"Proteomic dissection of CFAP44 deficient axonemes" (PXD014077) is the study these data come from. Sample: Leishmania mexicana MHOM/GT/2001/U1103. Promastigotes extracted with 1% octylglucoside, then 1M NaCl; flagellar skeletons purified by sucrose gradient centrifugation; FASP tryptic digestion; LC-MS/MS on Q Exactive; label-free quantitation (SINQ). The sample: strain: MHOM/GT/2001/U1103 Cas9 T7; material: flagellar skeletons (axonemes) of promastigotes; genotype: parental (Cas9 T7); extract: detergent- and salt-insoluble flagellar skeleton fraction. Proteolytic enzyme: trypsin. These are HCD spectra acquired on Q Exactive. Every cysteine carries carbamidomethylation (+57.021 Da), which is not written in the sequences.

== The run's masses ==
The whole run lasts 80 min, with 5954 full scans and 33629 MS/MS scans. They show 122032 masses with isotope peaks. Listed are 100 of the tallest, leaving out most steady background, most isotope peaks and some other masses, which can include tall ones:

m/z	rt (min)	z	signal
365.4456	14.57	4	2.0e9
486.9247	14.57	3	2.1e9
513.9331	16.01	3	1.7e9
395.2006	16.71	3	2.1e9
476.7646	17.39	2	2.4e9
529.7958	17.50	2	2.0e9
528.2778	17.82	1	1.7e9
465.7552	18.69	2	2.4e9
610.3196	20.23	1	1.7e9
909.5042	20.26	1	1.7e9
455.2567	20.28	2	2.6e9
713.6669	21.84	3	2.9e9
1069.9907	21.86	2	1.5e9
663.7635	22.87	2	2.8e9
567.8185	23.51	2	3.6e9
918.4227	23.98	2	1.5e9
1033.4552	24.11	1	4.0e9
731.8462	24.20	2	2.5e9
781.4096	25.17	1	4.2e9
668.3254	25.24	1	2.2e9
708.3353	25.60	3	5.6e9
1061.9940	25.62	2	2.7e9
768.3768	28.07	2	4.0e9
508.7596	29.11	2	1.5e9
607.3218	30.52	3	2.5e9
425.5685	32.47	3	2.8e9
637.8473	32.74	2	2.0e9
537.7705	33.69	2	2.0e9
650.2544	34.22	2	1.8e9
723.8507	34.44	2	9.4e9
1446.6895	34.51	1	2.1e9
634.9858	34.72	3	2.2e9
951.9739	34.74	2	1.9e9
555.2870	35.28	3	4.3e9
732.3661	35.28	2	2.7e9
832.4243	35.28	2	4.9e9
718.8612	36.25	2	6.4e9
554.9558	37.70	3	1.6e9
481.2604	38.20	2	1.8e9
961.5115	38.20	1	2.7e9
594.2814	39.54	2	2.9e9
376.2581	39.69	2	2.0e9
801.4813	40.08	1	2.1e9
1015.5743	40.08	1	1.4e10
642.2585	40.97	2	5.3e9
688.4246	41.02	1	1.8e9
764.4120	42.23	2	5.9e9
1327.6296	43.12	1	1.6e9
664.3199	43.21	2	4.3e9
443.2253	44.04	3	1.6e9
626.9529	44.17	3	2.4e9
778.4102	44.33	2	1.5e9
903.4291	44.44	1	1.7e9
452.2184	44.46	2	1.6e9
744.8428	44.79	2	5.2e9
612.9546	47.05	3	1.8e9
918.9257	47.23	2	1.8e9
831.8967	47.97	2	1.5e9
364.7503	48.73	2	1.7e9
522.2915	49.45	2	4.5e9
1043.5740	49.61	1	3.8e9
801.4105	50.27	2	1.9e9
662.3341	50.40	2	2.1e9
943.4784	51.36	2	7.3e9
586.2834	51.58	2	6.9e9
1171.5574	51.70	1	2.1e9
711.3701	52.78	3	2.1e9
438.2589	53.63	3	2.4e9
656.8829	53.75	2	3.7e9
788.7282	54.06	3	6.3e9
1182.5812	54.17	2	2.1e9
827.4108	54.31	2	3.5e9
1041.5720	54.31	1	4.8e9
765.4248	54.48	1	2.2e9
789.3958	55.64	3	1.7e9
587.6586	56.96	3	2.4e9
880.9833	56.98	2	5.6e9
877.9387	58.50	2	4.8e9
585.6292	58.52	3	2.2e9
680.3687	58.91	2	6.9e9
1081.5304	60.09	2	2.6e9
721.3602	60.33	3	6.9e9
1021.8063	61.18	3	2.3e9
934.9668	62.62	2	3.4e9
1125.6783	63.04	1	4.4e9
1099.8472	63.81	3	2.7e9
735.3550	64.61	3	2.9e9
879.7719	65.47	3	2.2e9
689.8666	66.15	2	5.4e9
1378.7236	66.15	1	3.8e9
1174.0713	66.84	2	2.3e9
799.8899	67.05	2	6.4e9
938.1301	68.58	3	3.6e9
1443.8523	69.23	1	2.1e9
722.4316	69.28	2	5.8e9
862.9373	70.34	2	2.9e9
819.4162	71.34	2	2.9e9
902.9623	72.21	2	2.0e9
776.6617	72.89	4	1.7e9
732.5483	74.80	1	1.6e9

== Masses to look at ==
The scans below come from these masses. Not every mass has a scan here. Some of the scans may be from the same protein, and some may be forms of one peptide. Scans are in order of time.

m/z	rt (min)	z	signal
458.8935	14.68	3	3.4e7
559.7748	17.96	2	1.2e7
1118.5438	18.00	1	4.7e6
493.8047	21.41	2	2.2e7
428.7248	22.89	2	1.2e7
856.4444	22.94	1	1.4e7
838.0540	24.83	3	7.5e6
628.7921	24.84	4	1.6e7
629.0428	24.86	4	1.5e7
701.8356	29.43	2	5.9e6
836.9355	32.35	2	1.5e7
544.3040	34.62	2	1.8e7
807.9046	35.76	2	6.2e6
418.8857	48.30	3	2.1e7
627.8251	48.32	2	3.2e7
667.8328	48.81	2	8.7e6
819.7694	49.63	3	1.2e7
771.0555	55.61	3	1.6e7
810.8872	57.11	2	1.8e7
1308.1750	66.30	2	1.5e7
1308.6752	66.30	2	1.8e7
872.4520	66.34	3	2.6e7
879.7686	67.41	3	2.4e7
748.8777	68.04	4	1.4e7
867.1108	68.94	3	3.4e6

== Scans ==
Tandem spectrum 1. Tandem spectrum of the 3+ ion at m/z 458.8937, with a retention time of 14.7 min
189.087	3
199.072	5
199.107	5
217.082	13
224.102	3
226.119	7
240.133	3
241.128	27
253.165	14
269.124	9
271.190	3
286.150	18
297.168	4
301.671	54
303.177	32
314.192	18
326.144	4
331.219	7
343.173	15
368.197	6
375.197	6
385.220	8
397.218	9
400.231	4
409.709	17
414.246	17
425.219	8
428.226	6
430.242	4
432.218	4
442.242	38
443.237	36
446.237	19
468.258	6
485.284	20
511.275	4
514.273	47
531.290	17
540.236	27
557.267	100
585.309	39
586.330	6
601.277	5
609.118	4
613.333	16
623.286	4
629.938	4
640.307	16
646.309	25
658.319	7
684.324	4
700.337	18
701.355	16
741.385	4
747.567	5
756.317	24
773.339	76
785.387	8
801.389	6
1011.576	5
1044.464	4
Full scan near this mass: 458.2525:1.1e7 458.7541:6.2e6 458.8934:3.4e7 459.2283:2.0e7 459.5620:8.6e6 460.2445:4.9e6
Best match: REGVDTDAAERR [0.99]
From: HEAT repeat-containing protein 1 (LMXM_26_1790, E9AYF9)
Ions assigned:
331.219,y2
531.290,y4
301.671,y5(2+)
409.709,y7(2+)
286.150,b2
343.173,b3
442.242,b4
557.267,b5
658.319,b6
773.339,b7
1044.464,b10
314.192,y2-NH3
443.237,y3-NH3
514.273,y4-NH3
585.309,y5-NH3
700.337,y6-NH3
801.389,y7-NH3
601.277,y11-NH3(2+)
269.124,b2-NH3
326.144,b3-NH3
425.219,b4-NH3
540.236,b5-NH3
640.307,b6-H2O
756.317,b7-NH3
414.246,a4
189.087,internal DT-CO
199.072,internal DT-H2O
217.082,internal DT
428.226,internal AAER

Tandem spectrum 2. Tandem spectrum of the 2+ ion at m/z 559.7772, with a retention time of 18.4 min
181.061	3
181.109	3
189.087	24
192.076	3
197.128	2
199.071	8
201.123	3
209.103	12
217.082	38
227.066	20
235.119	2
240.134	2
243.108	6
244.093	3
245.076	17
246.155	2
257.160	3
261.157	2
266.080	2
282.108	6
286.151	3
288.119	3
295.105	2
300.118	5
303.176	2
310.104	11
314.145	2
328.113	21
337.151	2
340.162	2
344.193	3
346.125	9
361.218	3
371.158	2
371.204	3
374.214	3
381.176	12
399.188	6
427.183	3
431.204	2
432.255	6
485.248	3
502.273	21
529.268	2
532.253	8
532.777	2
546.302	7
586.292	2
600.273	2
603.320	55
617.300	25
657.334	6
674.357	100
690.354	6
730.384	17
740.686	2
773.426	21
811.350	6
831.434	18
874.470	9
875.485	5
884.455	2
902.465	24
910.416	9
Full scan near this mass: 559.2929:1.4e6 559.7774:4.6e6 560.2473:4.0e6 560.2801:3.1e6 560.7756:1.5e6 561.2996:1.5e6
Best match: EDTVAGNASVR [0.99]
From: HEAT repeat-containing protein 1 (LMXM_26_1790, E9AYF9)
Ions assigned:
361.218,y3
432.255,y4
546.302,y5
603.320,y6
674.357,y7
773.426,y8
874.470,y9
245.076,b2
346.125,b3
257.160,y2-NH3
344.193,y3-NH3
529.268,y5-NH3
586.292,y6-NH3
657.334,y7-NH3
227.066,b2-H2O
328.113,b3-H2O
427.183,b4-H2O
217.082,a2
201.123,internal TV
243.108,internal AGN
314.145,internal AGNA
Likely co-fragmented peptide: SEATLDQAQR/2 at m/z 559.78, with b3 288.119, y2 303.176, y3 374.214, y4 502.273, y5 617.300, y6 730.384, y7 831.434, y8 902.465

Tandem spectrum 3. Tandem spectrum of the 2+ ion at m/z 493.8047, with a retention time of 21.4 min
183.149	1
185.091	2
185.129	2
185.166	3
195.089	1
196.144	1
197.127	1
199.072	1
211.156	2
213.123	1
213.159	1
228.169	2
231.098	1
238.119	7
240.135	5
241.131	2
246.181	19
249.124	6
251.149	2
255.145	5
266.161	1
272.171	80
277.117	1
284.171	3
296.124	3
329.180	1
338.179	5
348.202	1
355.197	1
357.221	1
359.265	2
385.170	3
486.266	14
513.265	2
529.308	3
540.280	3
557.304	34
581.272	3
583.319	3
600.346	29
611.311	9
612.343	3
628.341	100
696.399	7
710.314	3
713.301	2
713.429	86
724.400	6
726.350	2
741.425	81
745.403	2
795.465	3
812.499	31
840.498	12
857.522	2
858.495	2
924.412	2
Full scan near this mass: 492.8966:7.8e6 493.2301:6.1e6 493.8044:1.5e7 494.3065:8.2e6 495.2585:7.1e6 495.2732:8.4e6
Best match: RVTEAALVK [0.99]
From: HEAT repeat-containing protein 1 (LMXM_26_1790, E9AYF9)
Ions assigned:
246.181,y2
359.265,y3
357.221,b3
486.266,b4
557.304,b5
628.341,b6
741.425,b7
840.498,b8
228.169,y2-H2O
540.280,b5-NH3
611.311,b6-NH3
724.400,b7-NH3
529.308,a5
600.346,a6
713.429,a7
812.499,a8
185.129,internal AL
185.166,internal LV-CO
213.159,internal LV
231.098,internal TE

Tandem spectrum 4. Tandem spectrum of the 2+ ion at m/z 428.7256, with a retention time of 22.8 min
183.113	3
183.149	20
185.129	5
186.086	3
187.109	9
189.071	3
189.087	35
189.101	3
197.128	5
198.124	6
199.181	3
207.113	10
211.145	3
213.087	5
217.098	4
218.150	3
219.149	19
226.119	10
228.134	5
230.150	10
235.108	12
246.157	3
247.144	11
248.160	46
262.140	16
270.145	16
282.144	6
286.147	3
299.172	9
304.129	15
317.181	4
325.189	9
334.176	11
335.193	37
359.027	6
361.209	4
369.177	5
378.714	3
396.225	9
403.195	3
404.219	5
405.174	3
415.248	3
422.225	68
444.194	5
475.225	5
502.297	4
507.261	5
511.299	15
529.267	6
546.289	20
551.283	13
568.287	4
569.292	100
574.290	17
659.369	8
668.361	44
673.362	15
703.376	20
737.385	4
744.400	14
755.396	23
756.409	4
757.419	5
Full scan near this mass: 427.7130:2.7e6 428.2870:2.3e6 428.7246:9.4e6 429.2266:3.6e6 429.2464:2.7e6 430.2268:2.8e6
Best match: TSVFSSTK [0.99]
From: DUF4139 domain-containing protein (LMXM_29_0930, E9B0M2)
Ions assigned:
248.160,y2
335.193,y3
422.225,y4
569.292,y5
668.361,y6
755.396,y7
189.087,b2
230.150,y2-H2O
317.181,y3-H2O
551.283,y5-H2O
737.385,y7-H2O
270.145,b3-H2O
187.109,internal SV
207.113,internal FS-CO
217.098,internal FS-H2O
219.149,internal VF-CO
235.108,internal FS
247.144,internal VF
334.176,internal SVF

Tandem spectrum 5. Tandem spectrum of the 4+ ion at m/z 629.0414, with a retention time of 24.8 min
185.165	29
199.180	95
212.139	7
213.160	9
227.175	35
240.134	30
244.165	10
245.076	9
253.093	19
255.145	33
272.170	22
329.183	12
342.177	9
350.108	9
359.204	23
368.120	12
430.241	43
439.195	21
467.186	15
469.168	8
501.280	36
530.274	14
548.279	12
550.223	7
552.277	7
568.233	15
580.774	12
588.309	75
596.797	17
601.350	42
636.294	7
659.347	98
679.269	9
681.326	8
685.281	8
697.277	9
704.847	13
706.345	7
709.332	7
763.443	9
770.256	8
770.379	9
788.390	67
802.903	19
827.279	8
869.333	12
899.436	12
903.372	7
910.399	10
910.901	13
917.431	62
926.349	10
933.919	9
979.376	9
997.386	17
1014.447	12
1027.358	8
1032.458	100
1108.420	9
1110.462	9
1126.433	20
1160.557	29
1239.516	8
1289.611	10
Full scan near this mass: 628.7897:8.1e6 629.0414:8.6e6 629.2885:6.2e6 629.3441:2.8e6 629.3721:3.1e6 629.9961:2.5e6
Best match: ILVDDHTEGDGAEKDEEASAASPR at M+1 [0.99]
From: HEAT repeat-containing protein 1 (LMXM_26_1790, E9AYF9)
Ions assigned:
272.170,y2
359.204,y3
430.241,y4
501.280,y5
588.309,y6
659.347,y7
788.390,y8
917.431,y9
1032.458,y10
1160.557,y11
709.332,y14(2+)
910.399,y18(2+)
227.175,b2
255.145,y2-NH3
342.177,y3-NH3
770.379,y8-H2O
1014.447,y10-H2O
636.294,y12-H2O(2+)
199.180,a2
185.165,internal LV-CO
213.160,internal LV
245.076,internal DE
253.093,internal DH
329.183,internal AEK
368.120,internal DDH
467.186,internal VDDH
469.168,internal DDHT
910.901,y18(2+) isotope

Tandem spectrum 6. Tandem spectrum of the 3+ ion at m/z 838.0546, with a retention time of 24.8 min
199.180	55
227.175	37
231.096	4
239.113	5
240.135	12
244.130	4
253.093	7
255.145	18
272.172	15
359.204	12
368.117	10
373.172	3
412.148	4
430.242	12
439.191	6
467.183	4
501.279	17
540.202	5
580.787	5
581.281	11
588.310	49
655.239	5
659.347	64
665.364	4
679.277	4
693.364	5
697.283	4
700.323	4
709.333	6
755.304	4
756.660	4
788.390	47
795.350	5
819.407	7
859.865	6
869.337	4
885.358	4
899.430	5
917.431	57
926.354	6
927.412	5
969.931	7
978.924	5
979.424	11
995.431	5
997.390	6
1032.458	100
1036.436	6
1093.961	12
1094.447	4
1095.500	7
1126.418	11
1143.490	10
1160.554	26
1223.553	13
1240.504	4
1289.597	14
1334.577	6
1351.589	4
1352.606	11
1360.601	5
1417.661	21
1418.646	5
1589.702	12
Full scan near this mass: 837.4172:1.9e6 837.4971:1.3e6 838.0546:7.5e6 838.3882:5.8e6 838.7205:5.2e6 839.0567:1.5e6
Best match: ILVDDHTEGDGAEKDEEASAASPR [0.99]
From: HEAT repeat-containing protein 1 (LMXM_26_1790, E9AYF9)
Ions assigned:
272.172,y2
359.204,y3
430.242,y4
501.279,y5
588.310,y6
659.347,y7
788.390,y8
917.431,y9
1032.458,y10
1160.554,y11
580.787,y11(2+)
1289.597,y12
1417.661,y14
709.333,y14(2+)
1589.702,y16
795.350,y16(2+)
978.924,y19(2+)
1036.436,y20(2+)
1093.961,y21(2+)
1143.490,y22(2+)
227.175,b2
1095.500,b10
1223.553,b12
1352.606,b13
927.412,b17(2+)
255.145,y2-NH3
899.430,y9-H2O
700.323,y14-H2O(2+)
969.931,y19-H2O(2+)
1334.577,b13-H2O
199.180,a2
231.096,internal TE
239.113,internal HT
244.130,internal KD
253.093,internal DH
368.117,internal DDH
373.172,internal EKD

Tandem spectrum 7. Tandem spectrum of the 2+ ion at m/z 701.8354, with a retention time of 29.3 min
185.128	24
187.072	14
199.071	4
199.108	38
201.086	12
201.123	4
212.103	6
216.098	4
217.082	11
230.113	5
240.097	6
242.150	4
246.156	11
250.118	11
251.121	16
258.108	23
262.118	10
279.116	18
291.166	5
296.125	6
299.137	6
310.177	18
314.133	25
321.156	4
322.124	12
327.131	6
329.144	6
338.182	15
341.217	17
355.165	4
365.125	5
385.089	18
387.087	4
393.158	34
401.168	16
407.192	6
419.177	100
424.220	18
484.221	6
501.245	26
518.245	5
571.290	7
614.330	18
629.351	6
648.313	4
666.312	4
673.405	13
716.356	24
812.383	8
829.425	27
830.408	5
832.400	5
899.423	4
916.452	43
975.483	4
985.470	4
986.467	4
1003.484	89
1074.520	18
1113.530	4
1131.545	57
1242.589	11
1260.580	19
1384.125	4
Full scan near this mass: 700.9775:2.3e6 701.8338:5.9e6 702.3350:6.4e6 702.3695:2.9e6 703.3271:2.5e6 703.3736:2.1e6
Best match: AAEGASSQSLYYR [0.99]
From: HEAT repeat-containing protein 1 (LMXM_26_1790, E9AYF9)
Ions assigned:
338.182,y2
501.245,y3
614.330,y4
829.425,y6
916.452,y7
1003.484,y8
1074.520,y9
1131.545,y10
1260.580,y11
666.312,y12(2+)
329.144,b4
321.156,y2-NH3
484.221,y3-NH3
899.423,y7-NH3
985.470,y8-H2O
1113.530,y10-H2O
216.098,internal GAS
240.097,internal AEG-H2O
258.108,internal AEG
986.467,y8-H2O isotope

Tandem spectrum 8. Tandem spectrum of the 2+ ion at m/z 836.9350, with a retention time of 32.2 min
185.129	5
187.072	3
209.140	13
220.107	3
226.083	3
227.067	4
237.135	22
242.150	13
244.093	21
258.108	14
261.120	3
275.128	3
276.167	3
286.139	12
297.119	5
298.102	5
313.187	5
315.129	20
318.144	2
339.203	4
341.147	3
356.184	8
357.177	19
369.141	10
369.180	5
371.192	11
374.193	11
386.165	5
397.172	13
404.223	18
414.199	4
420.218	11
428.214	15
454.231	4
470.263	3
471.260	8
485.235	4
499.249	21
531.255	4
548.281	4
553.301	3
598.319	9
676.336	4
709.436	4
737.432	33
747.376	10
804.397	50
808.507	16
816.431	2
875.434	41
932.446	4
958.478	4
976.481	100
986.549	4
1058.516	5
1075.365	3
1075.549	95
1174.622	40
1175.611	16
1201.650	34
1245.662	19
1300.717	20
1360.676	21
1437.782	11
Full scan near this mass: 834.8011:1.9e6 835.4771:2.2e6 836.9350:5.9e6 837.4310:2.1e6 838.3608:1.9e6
Best match: ALQDAVVTAGAQQGSTR [0.99]
From: HEAT repeat-containing protein 1 (LMXM_26_1790, E9AYF9)
Ions assigned:
276.167,y2
420.218,y4
548.281,y5
676.336,y6
747.376,y7
804.397,y8
875.434,y9
976.481,y10
1075.549,y11
1174.622,y12
1245.662,y13
1360.676,y14
185.129,b2
313.187,b3
428.214,b4
499.249,b5
598.319,b6
531.255,y5-NH3
958.478,y10-H2O
1058.516,y11-NH3
471.260,a5
187.072,internal DA
242.150,internal LQ
244.093,internal QD
286.139,internal DAV
315.129,internal QDA
357.177,internal LQD
414.199,internal QDAV

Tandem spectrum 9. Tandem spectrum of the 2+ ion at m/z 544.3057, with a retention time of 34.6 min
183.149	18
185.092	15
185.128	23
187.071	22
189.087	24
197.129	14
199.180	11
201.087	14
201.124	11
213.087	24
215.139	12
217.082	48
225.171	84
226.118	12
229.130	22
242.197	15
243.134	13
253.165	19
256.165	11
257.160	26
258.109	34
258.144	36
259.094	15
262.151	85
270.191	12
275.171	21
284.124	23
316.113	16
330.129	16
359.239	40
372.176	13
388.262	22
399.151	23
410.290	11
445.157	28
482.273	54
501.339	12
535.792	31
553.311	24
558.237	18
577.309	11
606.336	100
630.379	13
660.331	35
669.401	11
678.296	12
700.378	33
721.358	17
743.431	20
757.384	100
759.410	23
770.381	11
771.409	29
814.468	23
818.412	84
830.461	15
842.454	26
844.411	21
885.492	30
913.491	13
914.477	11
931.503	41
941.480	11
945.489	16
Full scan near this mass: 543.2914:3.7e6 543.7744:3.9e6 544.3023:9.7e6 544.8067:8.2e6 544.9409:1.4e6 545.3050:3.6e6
Best match: RLPDAFAAAR [0.99]
From: HEAT repeat-containing protein 1 (LMXM_26_1790, E9AYF9)
Ions assigned:
606.336,y6
721.358,y7
818.412,y8
931.503,y9
270.191,b2
482.273,b4
553.311,b5
700.378,b6
771.409,b7
842.454,b8
913.491,b9
229.130,y2-NH3
914.477,y9-NH3
253.165,b2-NH3
242.197,a2
885.492,a9
535.792,parent-NH3(2+)
284.124,internal PDA
Likely co-fragmented peptide: AADAEELLQK/2 at m/z 544.28, with b3 258.109, y2 275.171, y4 501.339, y5 630.379, y7 830.461, y8 945.489

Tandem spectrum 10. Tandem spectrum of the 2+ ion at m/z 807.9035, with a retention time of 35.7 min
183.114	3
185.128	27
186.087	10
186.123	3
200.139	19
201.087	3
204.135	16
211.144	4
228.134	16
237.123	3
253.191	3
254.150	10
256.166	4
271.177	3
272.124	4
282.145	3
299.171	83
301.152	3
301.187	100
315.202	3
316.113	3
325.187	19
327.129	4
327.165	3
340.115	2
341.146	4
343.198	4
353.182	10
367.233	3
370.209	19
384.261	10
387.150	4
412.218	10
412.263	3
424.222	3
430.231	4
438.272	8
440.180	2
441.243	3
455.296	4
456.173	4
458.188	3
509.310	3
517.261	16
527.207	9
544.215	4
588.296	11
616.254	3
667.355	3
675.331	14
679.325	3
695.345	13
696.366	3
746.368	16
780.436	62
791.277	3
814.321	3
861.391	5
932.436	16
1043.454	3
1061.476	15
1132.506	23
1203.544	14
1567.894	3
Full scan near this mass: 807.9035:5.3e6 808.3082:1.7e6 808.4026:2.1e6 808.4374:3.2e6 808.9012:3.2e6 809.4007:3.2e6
Best match: LANLAAEADASASEPGK [0.99]
From: HEAT repeat-containing protein 1 (LMXM_26_1790, E9AYF9)
Ions assigned:
204.135,y2
301.187,y3
430.231,y4
517.261,y5
588.296,y6
675.331,y7
746.368,y8
861.391,y9
932.436,y10
1061.476,y11
1132.506,y12
1203.544,y13
185.128,b2
299.171,b3
186.123,y2-H2O
412.218,y4-H2O
1043.454,y11-H2O
282.145,b3-NH3
271.177,a3
186.087,internal AN
200.139,internal NL-CO
201.087,internal AE
228.134,internal NL
256.166,internal LAA
272.124,internal AAE
316.113,internal EAD
370.209,internal ANLA
387.150,internal AEAD

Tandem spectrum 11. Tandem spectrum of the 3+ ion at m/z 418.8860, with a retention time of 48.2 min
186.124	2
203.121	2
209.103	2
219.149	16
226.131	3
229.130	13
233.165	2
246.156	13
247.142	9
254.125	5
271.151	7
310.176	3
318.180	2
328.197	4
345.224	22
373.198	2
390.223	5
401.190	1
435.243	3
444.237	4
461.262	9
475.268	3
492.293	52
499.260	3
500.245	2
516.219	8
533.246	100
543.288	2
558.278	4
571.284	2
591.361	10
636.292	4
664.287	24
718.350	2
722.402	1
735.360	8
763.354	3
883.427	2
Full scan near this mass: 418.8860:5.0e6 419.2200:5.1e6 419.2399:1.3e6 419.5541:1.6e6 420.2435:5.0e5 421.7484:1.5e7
Best match: RNFDMVFVAR [0.99]
From: DUF4139 domain-containing protein (LMXM_29_0930, E9B0M2)
Ions assigned:
246.156,y2
345.224,y3
492.293,y4
591.361,y5
722.402,y6
271.151,b2
533.246,b4
664.287,b5
763.354,b6
229.130,y2-NH3
328.197,y3-NH3
475.268,y4-NH3
254.125,b2-NH3
401.190,b3-NH3
516.219,b4-NH3
390.223,a3
636.292,a5
735.360,a6
219.149,internal VF-CO
247.142,internal VF
318.180,internal FVA

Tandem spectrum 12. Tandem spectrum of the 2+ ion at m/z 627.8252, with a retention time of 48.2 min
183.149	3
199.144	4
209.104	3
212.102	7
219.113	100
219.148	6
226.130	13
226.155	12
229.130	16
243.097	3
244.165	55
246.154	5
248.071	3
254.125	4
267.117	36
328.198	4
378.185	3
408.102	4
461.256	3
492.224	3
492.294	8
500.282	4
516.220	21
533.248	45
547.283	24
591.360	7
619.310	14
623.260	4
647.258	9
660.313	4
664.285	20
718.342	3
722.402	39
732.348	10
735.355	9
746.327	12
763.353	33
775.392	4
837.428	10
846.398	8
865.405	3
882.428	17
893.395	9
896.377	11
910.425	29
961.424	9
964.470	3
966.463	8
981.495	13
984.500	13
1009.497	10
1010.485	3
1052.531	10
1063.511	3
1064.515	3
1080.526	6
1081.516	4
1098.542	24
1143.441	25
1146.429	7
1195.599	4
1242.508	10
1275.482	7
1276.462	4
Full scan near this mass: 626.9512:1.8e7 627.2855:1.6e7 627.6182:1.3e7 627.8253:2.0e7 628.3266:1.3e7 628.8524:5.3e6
The same neutral mass as scan 11, at another charge and at about the same time. The peaks in common include that scan's b4, b5, b6, y2, y4, y5 and y6.
Best match: RNFDMVFVAR [0.99]
From: DUF4139 domain-containing protein (LMXM_29_0930, E9B0M2)
Ions assigned:
246.154,y2
492.294,y4
591.360,y5
722.402,y6
837.428,y7
984.500,y8
1098.542,y9
533.248,b4
664.285,b5
763.353,b6
910.425,b7
1009.497,b8
1080.526,b9
229.130,y2-NH3
328.198,y3-NH3
1081.516,y9-NH3
254.125,b2-NH3
516.220,b4-NH3
647.258,b5-NH3
746.327,b6-NH3
893.395,b7-NH3
1063.511,b9-NH3
882.428,a7
981.495,a8
1052.531,a9
619.310,parent-NH3(2+)
378.185,internal MVF
1064.515,b9-NH3 isotope

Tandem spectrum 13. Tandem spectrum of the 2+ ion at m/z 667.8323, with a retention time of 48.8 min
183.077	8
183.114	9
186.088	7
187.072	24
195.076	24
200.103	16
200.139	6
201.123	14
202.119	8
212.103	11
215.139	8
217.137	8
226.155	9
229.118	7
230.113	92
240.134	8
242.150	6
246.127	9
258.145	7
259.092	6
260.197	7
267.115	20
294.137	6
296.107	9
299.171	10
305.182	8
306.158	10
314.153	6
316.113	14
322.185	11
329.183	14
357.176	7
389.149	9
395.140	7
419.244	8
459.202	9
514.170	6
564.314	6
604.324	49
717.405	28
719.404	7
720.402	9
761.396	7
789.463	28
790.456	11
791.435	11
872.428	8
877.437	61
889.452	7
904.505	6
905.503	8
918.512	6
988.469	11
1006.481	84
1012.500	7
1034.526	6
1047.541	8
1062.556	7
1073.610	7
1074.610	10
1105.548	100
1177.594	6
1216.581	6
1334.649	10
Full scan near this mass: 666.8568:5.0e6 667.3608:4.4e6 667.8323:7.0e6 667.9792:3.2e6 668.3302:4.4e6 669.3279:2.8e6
Best match: TQVECLGQLMR [0.99]
From: HEAT repeat-containing protein 1 (LMXM_26_1790, E9AYF9)
Ions assigned:
306.158,y2
419.244,y3
604.324,y5
717.405,y6
877.437,y7
1006.481,y8
1105.548,y9
230.113,b2
329.183,b3
988.469,y8-H2O
1216.581,y10-NH3
212.103,b2-H2O
202.119,a2
1334.649,parent
186.088,internal GQ
201.123,internal VE-CO
229.118,internal VE
242.150,internal QL
299.171,internal LGQ
357.176,internal QVE
389.149,internal VEC
459.202,internal CLGQ

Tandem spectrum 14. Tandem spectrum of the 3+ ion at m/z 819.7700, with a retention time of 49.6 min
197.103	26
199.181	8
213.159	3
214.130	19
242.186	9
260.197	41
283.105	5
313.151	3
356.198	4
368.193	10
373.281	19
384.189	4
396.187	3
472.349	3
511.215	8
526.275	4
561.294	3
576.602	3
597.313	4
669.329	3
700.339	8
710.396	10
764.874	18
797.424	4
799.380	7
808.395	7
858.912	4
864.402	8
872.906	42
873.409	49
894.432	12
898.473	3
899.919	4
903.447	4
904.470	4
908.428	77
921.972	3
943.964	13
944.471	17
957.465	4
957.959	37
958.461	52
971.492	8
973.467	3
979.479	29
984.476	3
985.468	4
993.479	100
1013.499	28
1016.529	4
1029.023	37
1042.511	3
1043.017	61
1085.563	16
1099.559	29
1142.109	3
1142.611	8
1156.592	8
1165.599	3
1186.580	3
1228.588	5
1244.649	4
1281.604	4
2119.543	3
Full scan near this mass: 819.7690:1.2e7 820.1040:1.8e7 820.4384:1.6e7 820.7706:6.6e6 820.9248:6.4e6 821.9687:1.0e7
Best match: GRPSQAISTDRETESEAVAVLLK [0.99]
From: HEAT repeat-containing protein 1 (LMXM_26_1790, E9AYF9)
Ions assigned:
260.197,y2
373.281,y3
472.349,y4
214.130,b2
526.275,b5
597.313,b6
710.396,b7
797.424,b8
898.473,b9
1013.499,b10
700.339,b13(2+)
764.874,b14(2+)
808.395,b15(2+)
872.906,b16(2+)
908.428,b17(2+)
957.959,b18(2+)
993.479,b19(2+)
1043.017,b20(2+)
1099.559,b21(2+)
242.186,y2-H2O
197.103,b2-NH3
1281.604,b12-NH3
799.380,b15-H2O(2+)
864.402,b16-NH3(2+)
899.919,b17-NH3(2+)
984.476,b19-H2O(2+)
213.159,internal VL
313.151,internal PSQ
384.189,internal PSQA
873.409,b16(2+) isotope
958.461,b18(2+) isotope

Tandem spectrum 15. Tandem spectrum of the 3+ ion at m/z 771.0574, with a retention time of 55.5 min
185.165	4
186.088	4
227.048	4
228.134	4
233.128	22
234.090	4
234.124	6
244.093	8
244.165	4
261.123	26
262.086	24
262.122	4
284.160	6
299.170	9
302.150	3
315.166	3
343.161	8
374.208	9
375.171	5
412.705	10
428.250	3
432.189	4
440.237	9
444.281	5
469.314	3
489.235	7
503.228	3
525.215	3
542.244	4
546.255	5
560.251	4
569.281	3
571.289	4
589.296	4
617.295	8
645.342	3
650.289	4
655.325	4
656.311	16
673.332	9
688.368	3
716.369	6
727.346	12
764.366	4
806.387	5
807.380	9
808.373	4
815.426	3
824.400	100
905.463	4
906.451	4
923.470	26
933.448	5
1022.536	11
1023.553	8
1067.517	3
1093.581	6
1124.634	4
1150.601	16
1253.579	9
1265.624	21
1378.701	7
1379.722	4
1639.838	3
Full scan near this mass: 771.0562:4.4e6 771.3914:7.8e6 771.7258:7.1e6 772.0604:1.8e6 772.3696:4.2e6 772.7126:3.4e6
Best match: TCLQGLPYLN[+0.9840]GAVVPASEQHR [0.99]
From: HEAT repeat-containing protein 1 (LMXM_26_1790, E9AYF9)
Ions assigned:
440.237,y3
569.281,y4
656.311,y5
727.346,y6
824.400,y7
412.705,y7(2+)
923.470,y8
1022.536,y9
1093.581,y10
1150.601,y11
1265.624,y12
1378.701,y13
262.086,b2
375.171,b3
503.228,b4
560.251,b5
673.332,b6
933.448,b8
806.387,y7-H2O
807.380,y7-NH3
905.463,y8-H2O
906.451,y8-NH3
542.244,b5-H2O
655.325,b6-H2O
234.090,a2
645.342,a6
186.088,internal QG
228.134,internal GAV
233.128,internal PY-CO
244.093,internal N[+0.9840]GA
261.123,internal PY
299.170,internal LQG
343.161,internal N[+0.9840]GAV
374.208,internal LPY
489.235,internal PYLN[+0.9840]
546.255,internal PYLN[+0.9840]G
617.295,internal PYLN[+0.9840]GA
650.289,internal PASEQH

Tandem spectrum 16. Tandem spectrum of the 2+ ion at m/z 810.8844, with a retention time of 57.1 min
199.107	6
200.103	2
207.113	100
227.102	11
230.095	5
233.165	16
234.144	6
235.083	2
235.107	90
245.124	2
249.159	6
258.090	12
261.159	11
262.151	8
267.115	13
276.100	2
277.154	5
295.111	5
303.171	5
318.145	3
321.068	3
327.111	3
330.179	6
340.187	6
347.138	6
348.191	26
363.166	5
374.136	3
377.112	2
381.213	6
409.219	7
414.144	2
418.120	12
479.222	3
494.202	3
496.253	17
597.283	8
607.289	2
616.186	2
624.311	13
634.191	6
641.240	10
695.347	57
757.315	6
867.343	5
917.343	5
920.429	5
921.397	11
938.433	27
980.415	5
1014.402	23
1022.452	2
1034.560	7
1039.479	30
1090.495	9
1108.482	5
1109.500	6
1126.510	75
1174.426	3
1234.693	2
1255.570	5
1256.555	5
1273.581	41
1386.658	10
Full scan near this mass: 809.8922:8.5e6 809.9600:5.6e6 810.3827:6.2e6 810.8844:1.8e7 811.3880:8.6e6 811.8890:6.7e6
Best match: SFLFSTQDAQSFSR [0.99]
From: HEAT repeat-containing protein 1 (LMXM_26_1790, E9AYF9)
Ions assigned:
262.151,y2
409.219,y3
496.253,y4
624.311,y5
695.347,y6
938.433,y8
1039.479,y9
1126.510,y10
1273.581,y11
1386.658,y12
235.107,b2
348.191,b3
245.124,y2-NH3
479.222,y4-NH3
607.289,y5-NH3
920.429,y8-H2O
1022.452,y9-NH3
1255.570,y11-H2O
1256.555,y11-NH3
330.179,b3-H2O
207.113,a2
200.103,internal AQ
233.165,internal FL-CO
261.159,internal FL
363.166,internal QSF

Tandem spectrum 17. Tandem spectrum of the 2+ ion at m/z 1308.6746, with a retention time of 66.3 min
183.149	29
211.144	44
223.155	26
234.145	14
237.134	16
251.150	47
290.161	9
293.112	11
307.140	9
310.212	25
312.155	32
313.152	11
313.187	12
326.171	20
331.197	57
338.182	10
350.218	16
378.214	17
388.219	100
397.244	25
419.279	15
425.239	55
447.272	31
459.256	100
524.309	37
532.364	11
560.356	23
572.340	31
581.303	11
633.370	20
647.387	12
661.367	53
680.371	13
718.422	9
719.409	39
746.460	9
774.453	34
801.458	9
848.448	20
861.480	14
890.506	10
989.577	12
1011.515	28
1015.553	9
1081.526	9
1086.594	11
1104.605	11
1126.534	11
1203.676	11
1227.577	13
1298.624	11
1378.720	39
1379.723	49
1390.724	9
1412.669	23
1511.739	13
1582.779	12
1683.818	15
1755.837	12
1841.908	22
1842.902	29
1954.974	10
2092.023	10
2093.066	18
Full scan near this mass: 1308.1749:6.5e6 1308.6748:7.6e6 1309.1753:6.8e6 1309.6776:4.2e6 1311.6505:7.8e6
Best match: VDPLVHLSATAVNATDYEFIAGPSK at M+1 [0.99]
From: DUF4139 domain-containing protein (LMXM_29_0930, E9B0M2)
Ions assigned:
234.145,y2
331.197,y3
388.219,y4
459.256,y5
572.340,y6
719.409,y7
848.448,y8
1011.515,y9
1126.534,y10
1227.577,y11
1298.624,y12
1412.669,y13
1511.739,y14
1582.779,y15
1683.818,y16
1841.908,y18
1954.974,y19
2092.023,y20
312.155,b3
425.239,b4
524.309,b5
661.367,b6
774.453,b7
861.480,b8
1104.605,b11
1203.676,b12
313.187,y3-H2O
1015.553,b10-H2O
1086.594,b11-H2O
397.244,a4
633.370,a6
746.460,a7
183.149,internal PL-CO
211.144,internal PL
223.155,internal HL-CO
237.134,internal VH
251.150,internal HL
293.112,internal YE
310.212,internal PLV
313.152,internal AGPS
326.171,internal DPL
338.182,internal HLS
350.218,internal LVH
447.272,internal PLVH
560.356,internal PLVHL
647.387,internal PLVHLS
1842.902,y18 isotope

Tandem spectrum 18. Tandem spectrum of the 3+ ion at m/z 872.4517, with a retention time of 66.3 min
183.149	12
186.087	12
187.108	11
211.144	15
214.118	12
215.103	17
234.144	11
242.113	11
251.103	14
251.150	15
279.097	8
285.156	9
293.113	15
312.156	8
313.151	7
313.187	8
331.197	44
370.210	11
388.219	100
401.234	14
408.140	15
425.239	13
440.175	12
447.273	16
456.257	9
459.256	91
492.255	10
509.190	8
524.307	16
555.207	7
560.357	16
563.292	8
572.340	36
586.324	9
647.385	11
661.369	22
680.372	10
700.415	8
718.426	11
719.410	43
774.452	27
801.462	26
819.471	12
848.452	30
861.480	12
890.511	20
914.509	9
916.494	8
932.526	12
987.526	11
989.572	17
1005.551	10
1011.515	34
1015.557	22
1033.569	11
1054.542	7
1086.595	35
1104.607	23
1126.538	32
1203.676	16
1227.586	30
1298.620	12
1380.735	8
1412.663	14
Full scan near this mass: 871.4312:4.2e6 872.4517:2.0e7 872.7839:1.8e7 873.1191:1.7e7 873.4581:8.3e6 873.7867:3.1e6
Best match: VDPLVHLSATAVNATDYEFIAGPSK [0.99]
From: DUF4139 domain-containing protein (LMXM_29_0930, E9B0M2)
Ions assigned:
234.144,y2
331.197,y3
388.219,y4
459.256,y5
572.340,y6
719.410,y7
848.452,y8
1011.515,y9
1126.538,y10
1227.586,y11
1298.620,y12
1412.663,y13
215.103,b2
312.156,b3
425.239,b4
524.307,b5
661.369,b6
774.452,b7
861.480,b8
932.526,b9
1033.569,b10
1104.607,b11
1203.676,b12
313.187,y3-H2O
370.210,y4-H2O
914.509,b9-H2O
1015.557,b10-H2O
1086.595,b11-H2O
187.108,a2
183.149,internal PL-CO
186.087,internal NA
211.144,internal PL
214.118,internal VN
242.113,internal GPS
251.103,internal DY-CO
251.150,internal HL
279.097,internal DY
285.156,internal AVN
293.113,internal YE
313.151,internal AGPS
408.140,internal DYE
447.273,internal PLVH
509.190,internal TDYE
555.207,internal DYEF
560.357,internal PLVHL
647.385,internal PLVHLS

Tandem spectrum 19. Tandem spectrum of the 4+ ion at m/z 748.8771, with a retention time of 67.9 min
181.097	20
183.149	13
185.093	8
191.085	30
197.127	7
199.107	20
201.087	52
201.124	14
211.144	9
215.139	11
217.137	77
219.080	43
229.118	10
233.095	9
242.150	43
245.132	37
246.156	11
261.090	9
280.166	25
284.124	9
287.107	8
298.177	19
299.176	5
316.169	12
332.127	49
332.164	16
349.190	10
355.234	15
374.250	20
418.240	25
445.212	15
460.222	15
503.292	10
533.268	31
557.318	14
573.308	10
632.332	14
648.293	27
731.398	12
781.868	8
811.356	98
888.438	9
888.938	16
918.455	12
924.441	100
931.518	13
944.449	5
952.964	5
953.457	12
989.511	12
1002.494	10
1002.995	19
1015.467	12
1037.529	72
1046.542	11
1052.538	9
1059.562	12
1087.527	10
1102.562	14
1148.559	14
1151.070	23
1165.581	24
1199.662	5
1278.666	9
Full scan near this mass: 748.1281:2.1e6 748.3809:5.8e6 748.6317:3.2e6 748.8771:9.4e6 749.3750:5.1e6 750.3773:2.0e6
Best match: LMAEMLPTVVELTEDRDDTVVEEARK at M+3 [0.99]
From: HEAT repeat-containing protein 1 (LMXM_26_1790, E9AYF9)
Ions assigned:
374.250,y3
503.292,y4
632.332,y5
731.398,y6
931.518,y8
1046.542,y9
888.438,y15(2+)
952.964,y16(2+)
1002.494,y17(2+)
1102.562,y19(2+)
1151.070,y20(2+)
245.132,b2
316.169,b3
445.212,b4
944.449,y16-NH3(2+)
217.137,a2
280.166,internal PTV-H2O
298.177,internal PTV
332.127,internal MAE
888.938,y15(2+) isotope
953.457,y16(2+) isotope
1002.995,y17(2+) isotope

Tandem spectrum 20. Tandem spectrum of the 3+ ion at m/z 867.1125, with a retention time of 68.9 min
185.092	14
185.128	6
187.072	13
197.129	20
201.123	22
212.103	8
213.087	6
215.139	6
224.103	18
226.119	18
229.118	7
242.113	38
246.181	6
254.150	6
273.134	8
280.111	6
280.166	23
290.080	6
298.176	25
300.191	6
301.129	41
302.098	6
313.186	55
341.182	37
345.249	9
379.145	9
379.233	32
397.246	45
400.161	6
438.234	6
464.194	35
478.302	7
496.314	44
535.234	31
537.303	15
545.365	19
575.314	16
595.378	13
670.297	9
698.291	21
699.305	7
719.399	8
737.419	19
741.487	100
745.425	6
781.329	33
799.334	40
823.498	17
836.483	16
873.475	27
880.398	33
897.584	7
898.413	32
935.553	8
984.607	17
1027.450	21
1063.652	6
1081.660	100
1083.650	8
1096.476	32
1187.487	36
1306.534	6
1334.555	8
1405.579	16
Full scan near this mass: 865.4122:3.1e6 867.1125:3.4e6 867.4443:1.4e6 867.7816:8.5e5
Best match: YHYAYTVECFALPSGVPVTVVVK [0.99]
From: DUF4139 domain-containing protein (LMXM_29_0930, E9B0M2)
Ions assigned:
246.181,y2
345.249,y3
545.365,y5
741.487,y7
897.584,y9
984.607,y10
1081.660,y11
301.129,b2
464.194,b3
535.234,b4
698.291,b5
799.334,b6
898.413,b7
1027.450,b8
1187.487,b9
1334.555,b10
1405.579,b11
880.398,b15(2+)
1063.652,y11-H2O
781.329,b6-H2O
273.134,a2
670.297,a5
185.092,internal PS
185.128,internal AL
197.129,internal VP
201.123,internal TV
224.103,internal PSG-H2O
229.118,internal VE
242.113,internal PSG
254.150,internal GVP
280.166,internal LPS-H2O
290.080,internal EC
298.176,internal LPS
300.191,internal VTV
341.182,internal PSGV
379.145,internal CFA
397.246,internal VPVT
438.234,internal PSGVP
496.314,internal PVTVV
537.303,internal PSGVPV
595.378,internal PVTVVV

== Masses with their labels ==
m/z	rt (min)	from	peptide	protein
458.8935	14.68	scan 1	REGVDTDAAERR	HEAT repeat-containing protein 1 (E9AYF9)
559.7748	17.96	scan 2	EDTVAGNASVR	HEAT repeat-containing protein 1 (E9AYF9)
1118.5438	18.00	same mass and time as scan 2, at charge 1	EDTVAGNASVR	HEAT repeat-containing protein 1 (E9AYF9)
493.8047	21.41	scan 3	RVTEAALVK	HEAT repeat-containing protein 1 (E9AYF9)
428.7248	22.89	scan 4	TSVFSSTK	DUF4139 domain-containing protein (E9B0M2)
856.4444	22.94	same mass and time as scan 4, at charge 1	TSVFSSTK	DUF4139 domain-containing protein (E9B0M2)
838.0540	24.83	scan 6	ILVDDHTEGDGAEKDEEASAASPR	HEAT repeat-containing protein 1 (E9AYF9)
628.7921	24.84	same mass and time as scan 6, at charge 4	ILVDDHTEGDGAEKDEEASAASPR	HEAT repeat-containing protein 1 (E9AYF9)
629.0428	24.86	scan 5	ILVDDHTEGDGAEKDEEASAASPR at M+1	HEAT repeat-containing protein 1 (E9AYF9)
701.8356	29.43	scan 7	AAEGASSQSLYYR	HEAT repeat-containing protein 1 (E9AYF9)
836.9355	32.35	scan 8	ALQDAVVTAGAQQGSTR	HEAT repeat-containing protein 1 (E9AYF9)
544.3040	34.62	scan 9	RLPDAFAAAR	HEAT repeat-containing protein 1 (E9AYF9)
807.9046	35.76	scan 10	LANLAAEADASASEPGK	HEAT repeat-containing protein 1 (E9AYF9)
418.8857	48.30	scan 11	RNFDMVFVAR	DUF4139 domain-containing protein (E9B0M2)
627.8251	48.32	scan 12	RNFDMVFVAR	DUF4139 domain-containing protein (E9B0M2)
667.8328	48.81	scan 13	TQVECLGQLMR	HEAT repeat-containing protein 1 (E9AYF9)
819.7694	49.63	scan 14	GRPSQAISTDRETESEAVAVLLK	HEAT repeat-containing protein 1 (E9AYF9)
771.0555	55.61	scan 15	TCLQGLPYLN[+0.9840]GAVVPASEQHR	HEAT repeat-containing protein 1 (E9AYF9)
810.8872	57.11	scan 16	SFLFSTQDAQSFSR	HEAT repeat-containing protein 1 (E9AYF9)
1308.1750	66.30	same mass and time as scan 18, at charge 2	VDPLVHLSATAVNATDYEFIAGPSK	DUF4139 domain-containing protein (E9B0M2)
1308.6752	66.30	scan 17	VDPLVHLSATAVNATDYEFIAGPSK at M+1	DUF4139 domain-containing protein (E9B0M2)
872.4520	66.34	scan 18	VDPLVHLSATAVNATDYEFIAGPSK	DUF4139 domain-containing protein (E9B0M2)
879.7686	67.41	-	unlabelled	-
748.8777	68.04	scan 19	LMAEMLPTVVELTEDRDDTVVEEARK at M+3	HEAT repeat-containing protein 1 (E9AYF9)
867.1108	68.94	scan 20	YHYAYTVECFALPSGVPVTVVVK	DUF4139 domain-containing protein (E9B0M2)

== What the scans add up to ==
- Scans 1, 2, 3, 5, 6, 7, 8, 9, 10, 13, 14, 15, 16 and 19: 13 peptides of HEAT repeat-containing protein 1 (LMXM_26_1790, E9AYF9). These scans cover residues 26-39, 463-475, 841-850, 1113-1129, 1309-1319, 1457-1479, 1695-1730, 1816-1826, 2157-2165, 2351-2388 and 2725-2750 of its 2768 residues.
- Scans 4, 11, 12, 17, 18 and 20: 4 peptides of DUF4139 domain-containing protein (LMXM_29_0930, E9B0M2). These scans cover residues 397-421, 468-475, 480-502 and 558-567 of its 578 residues.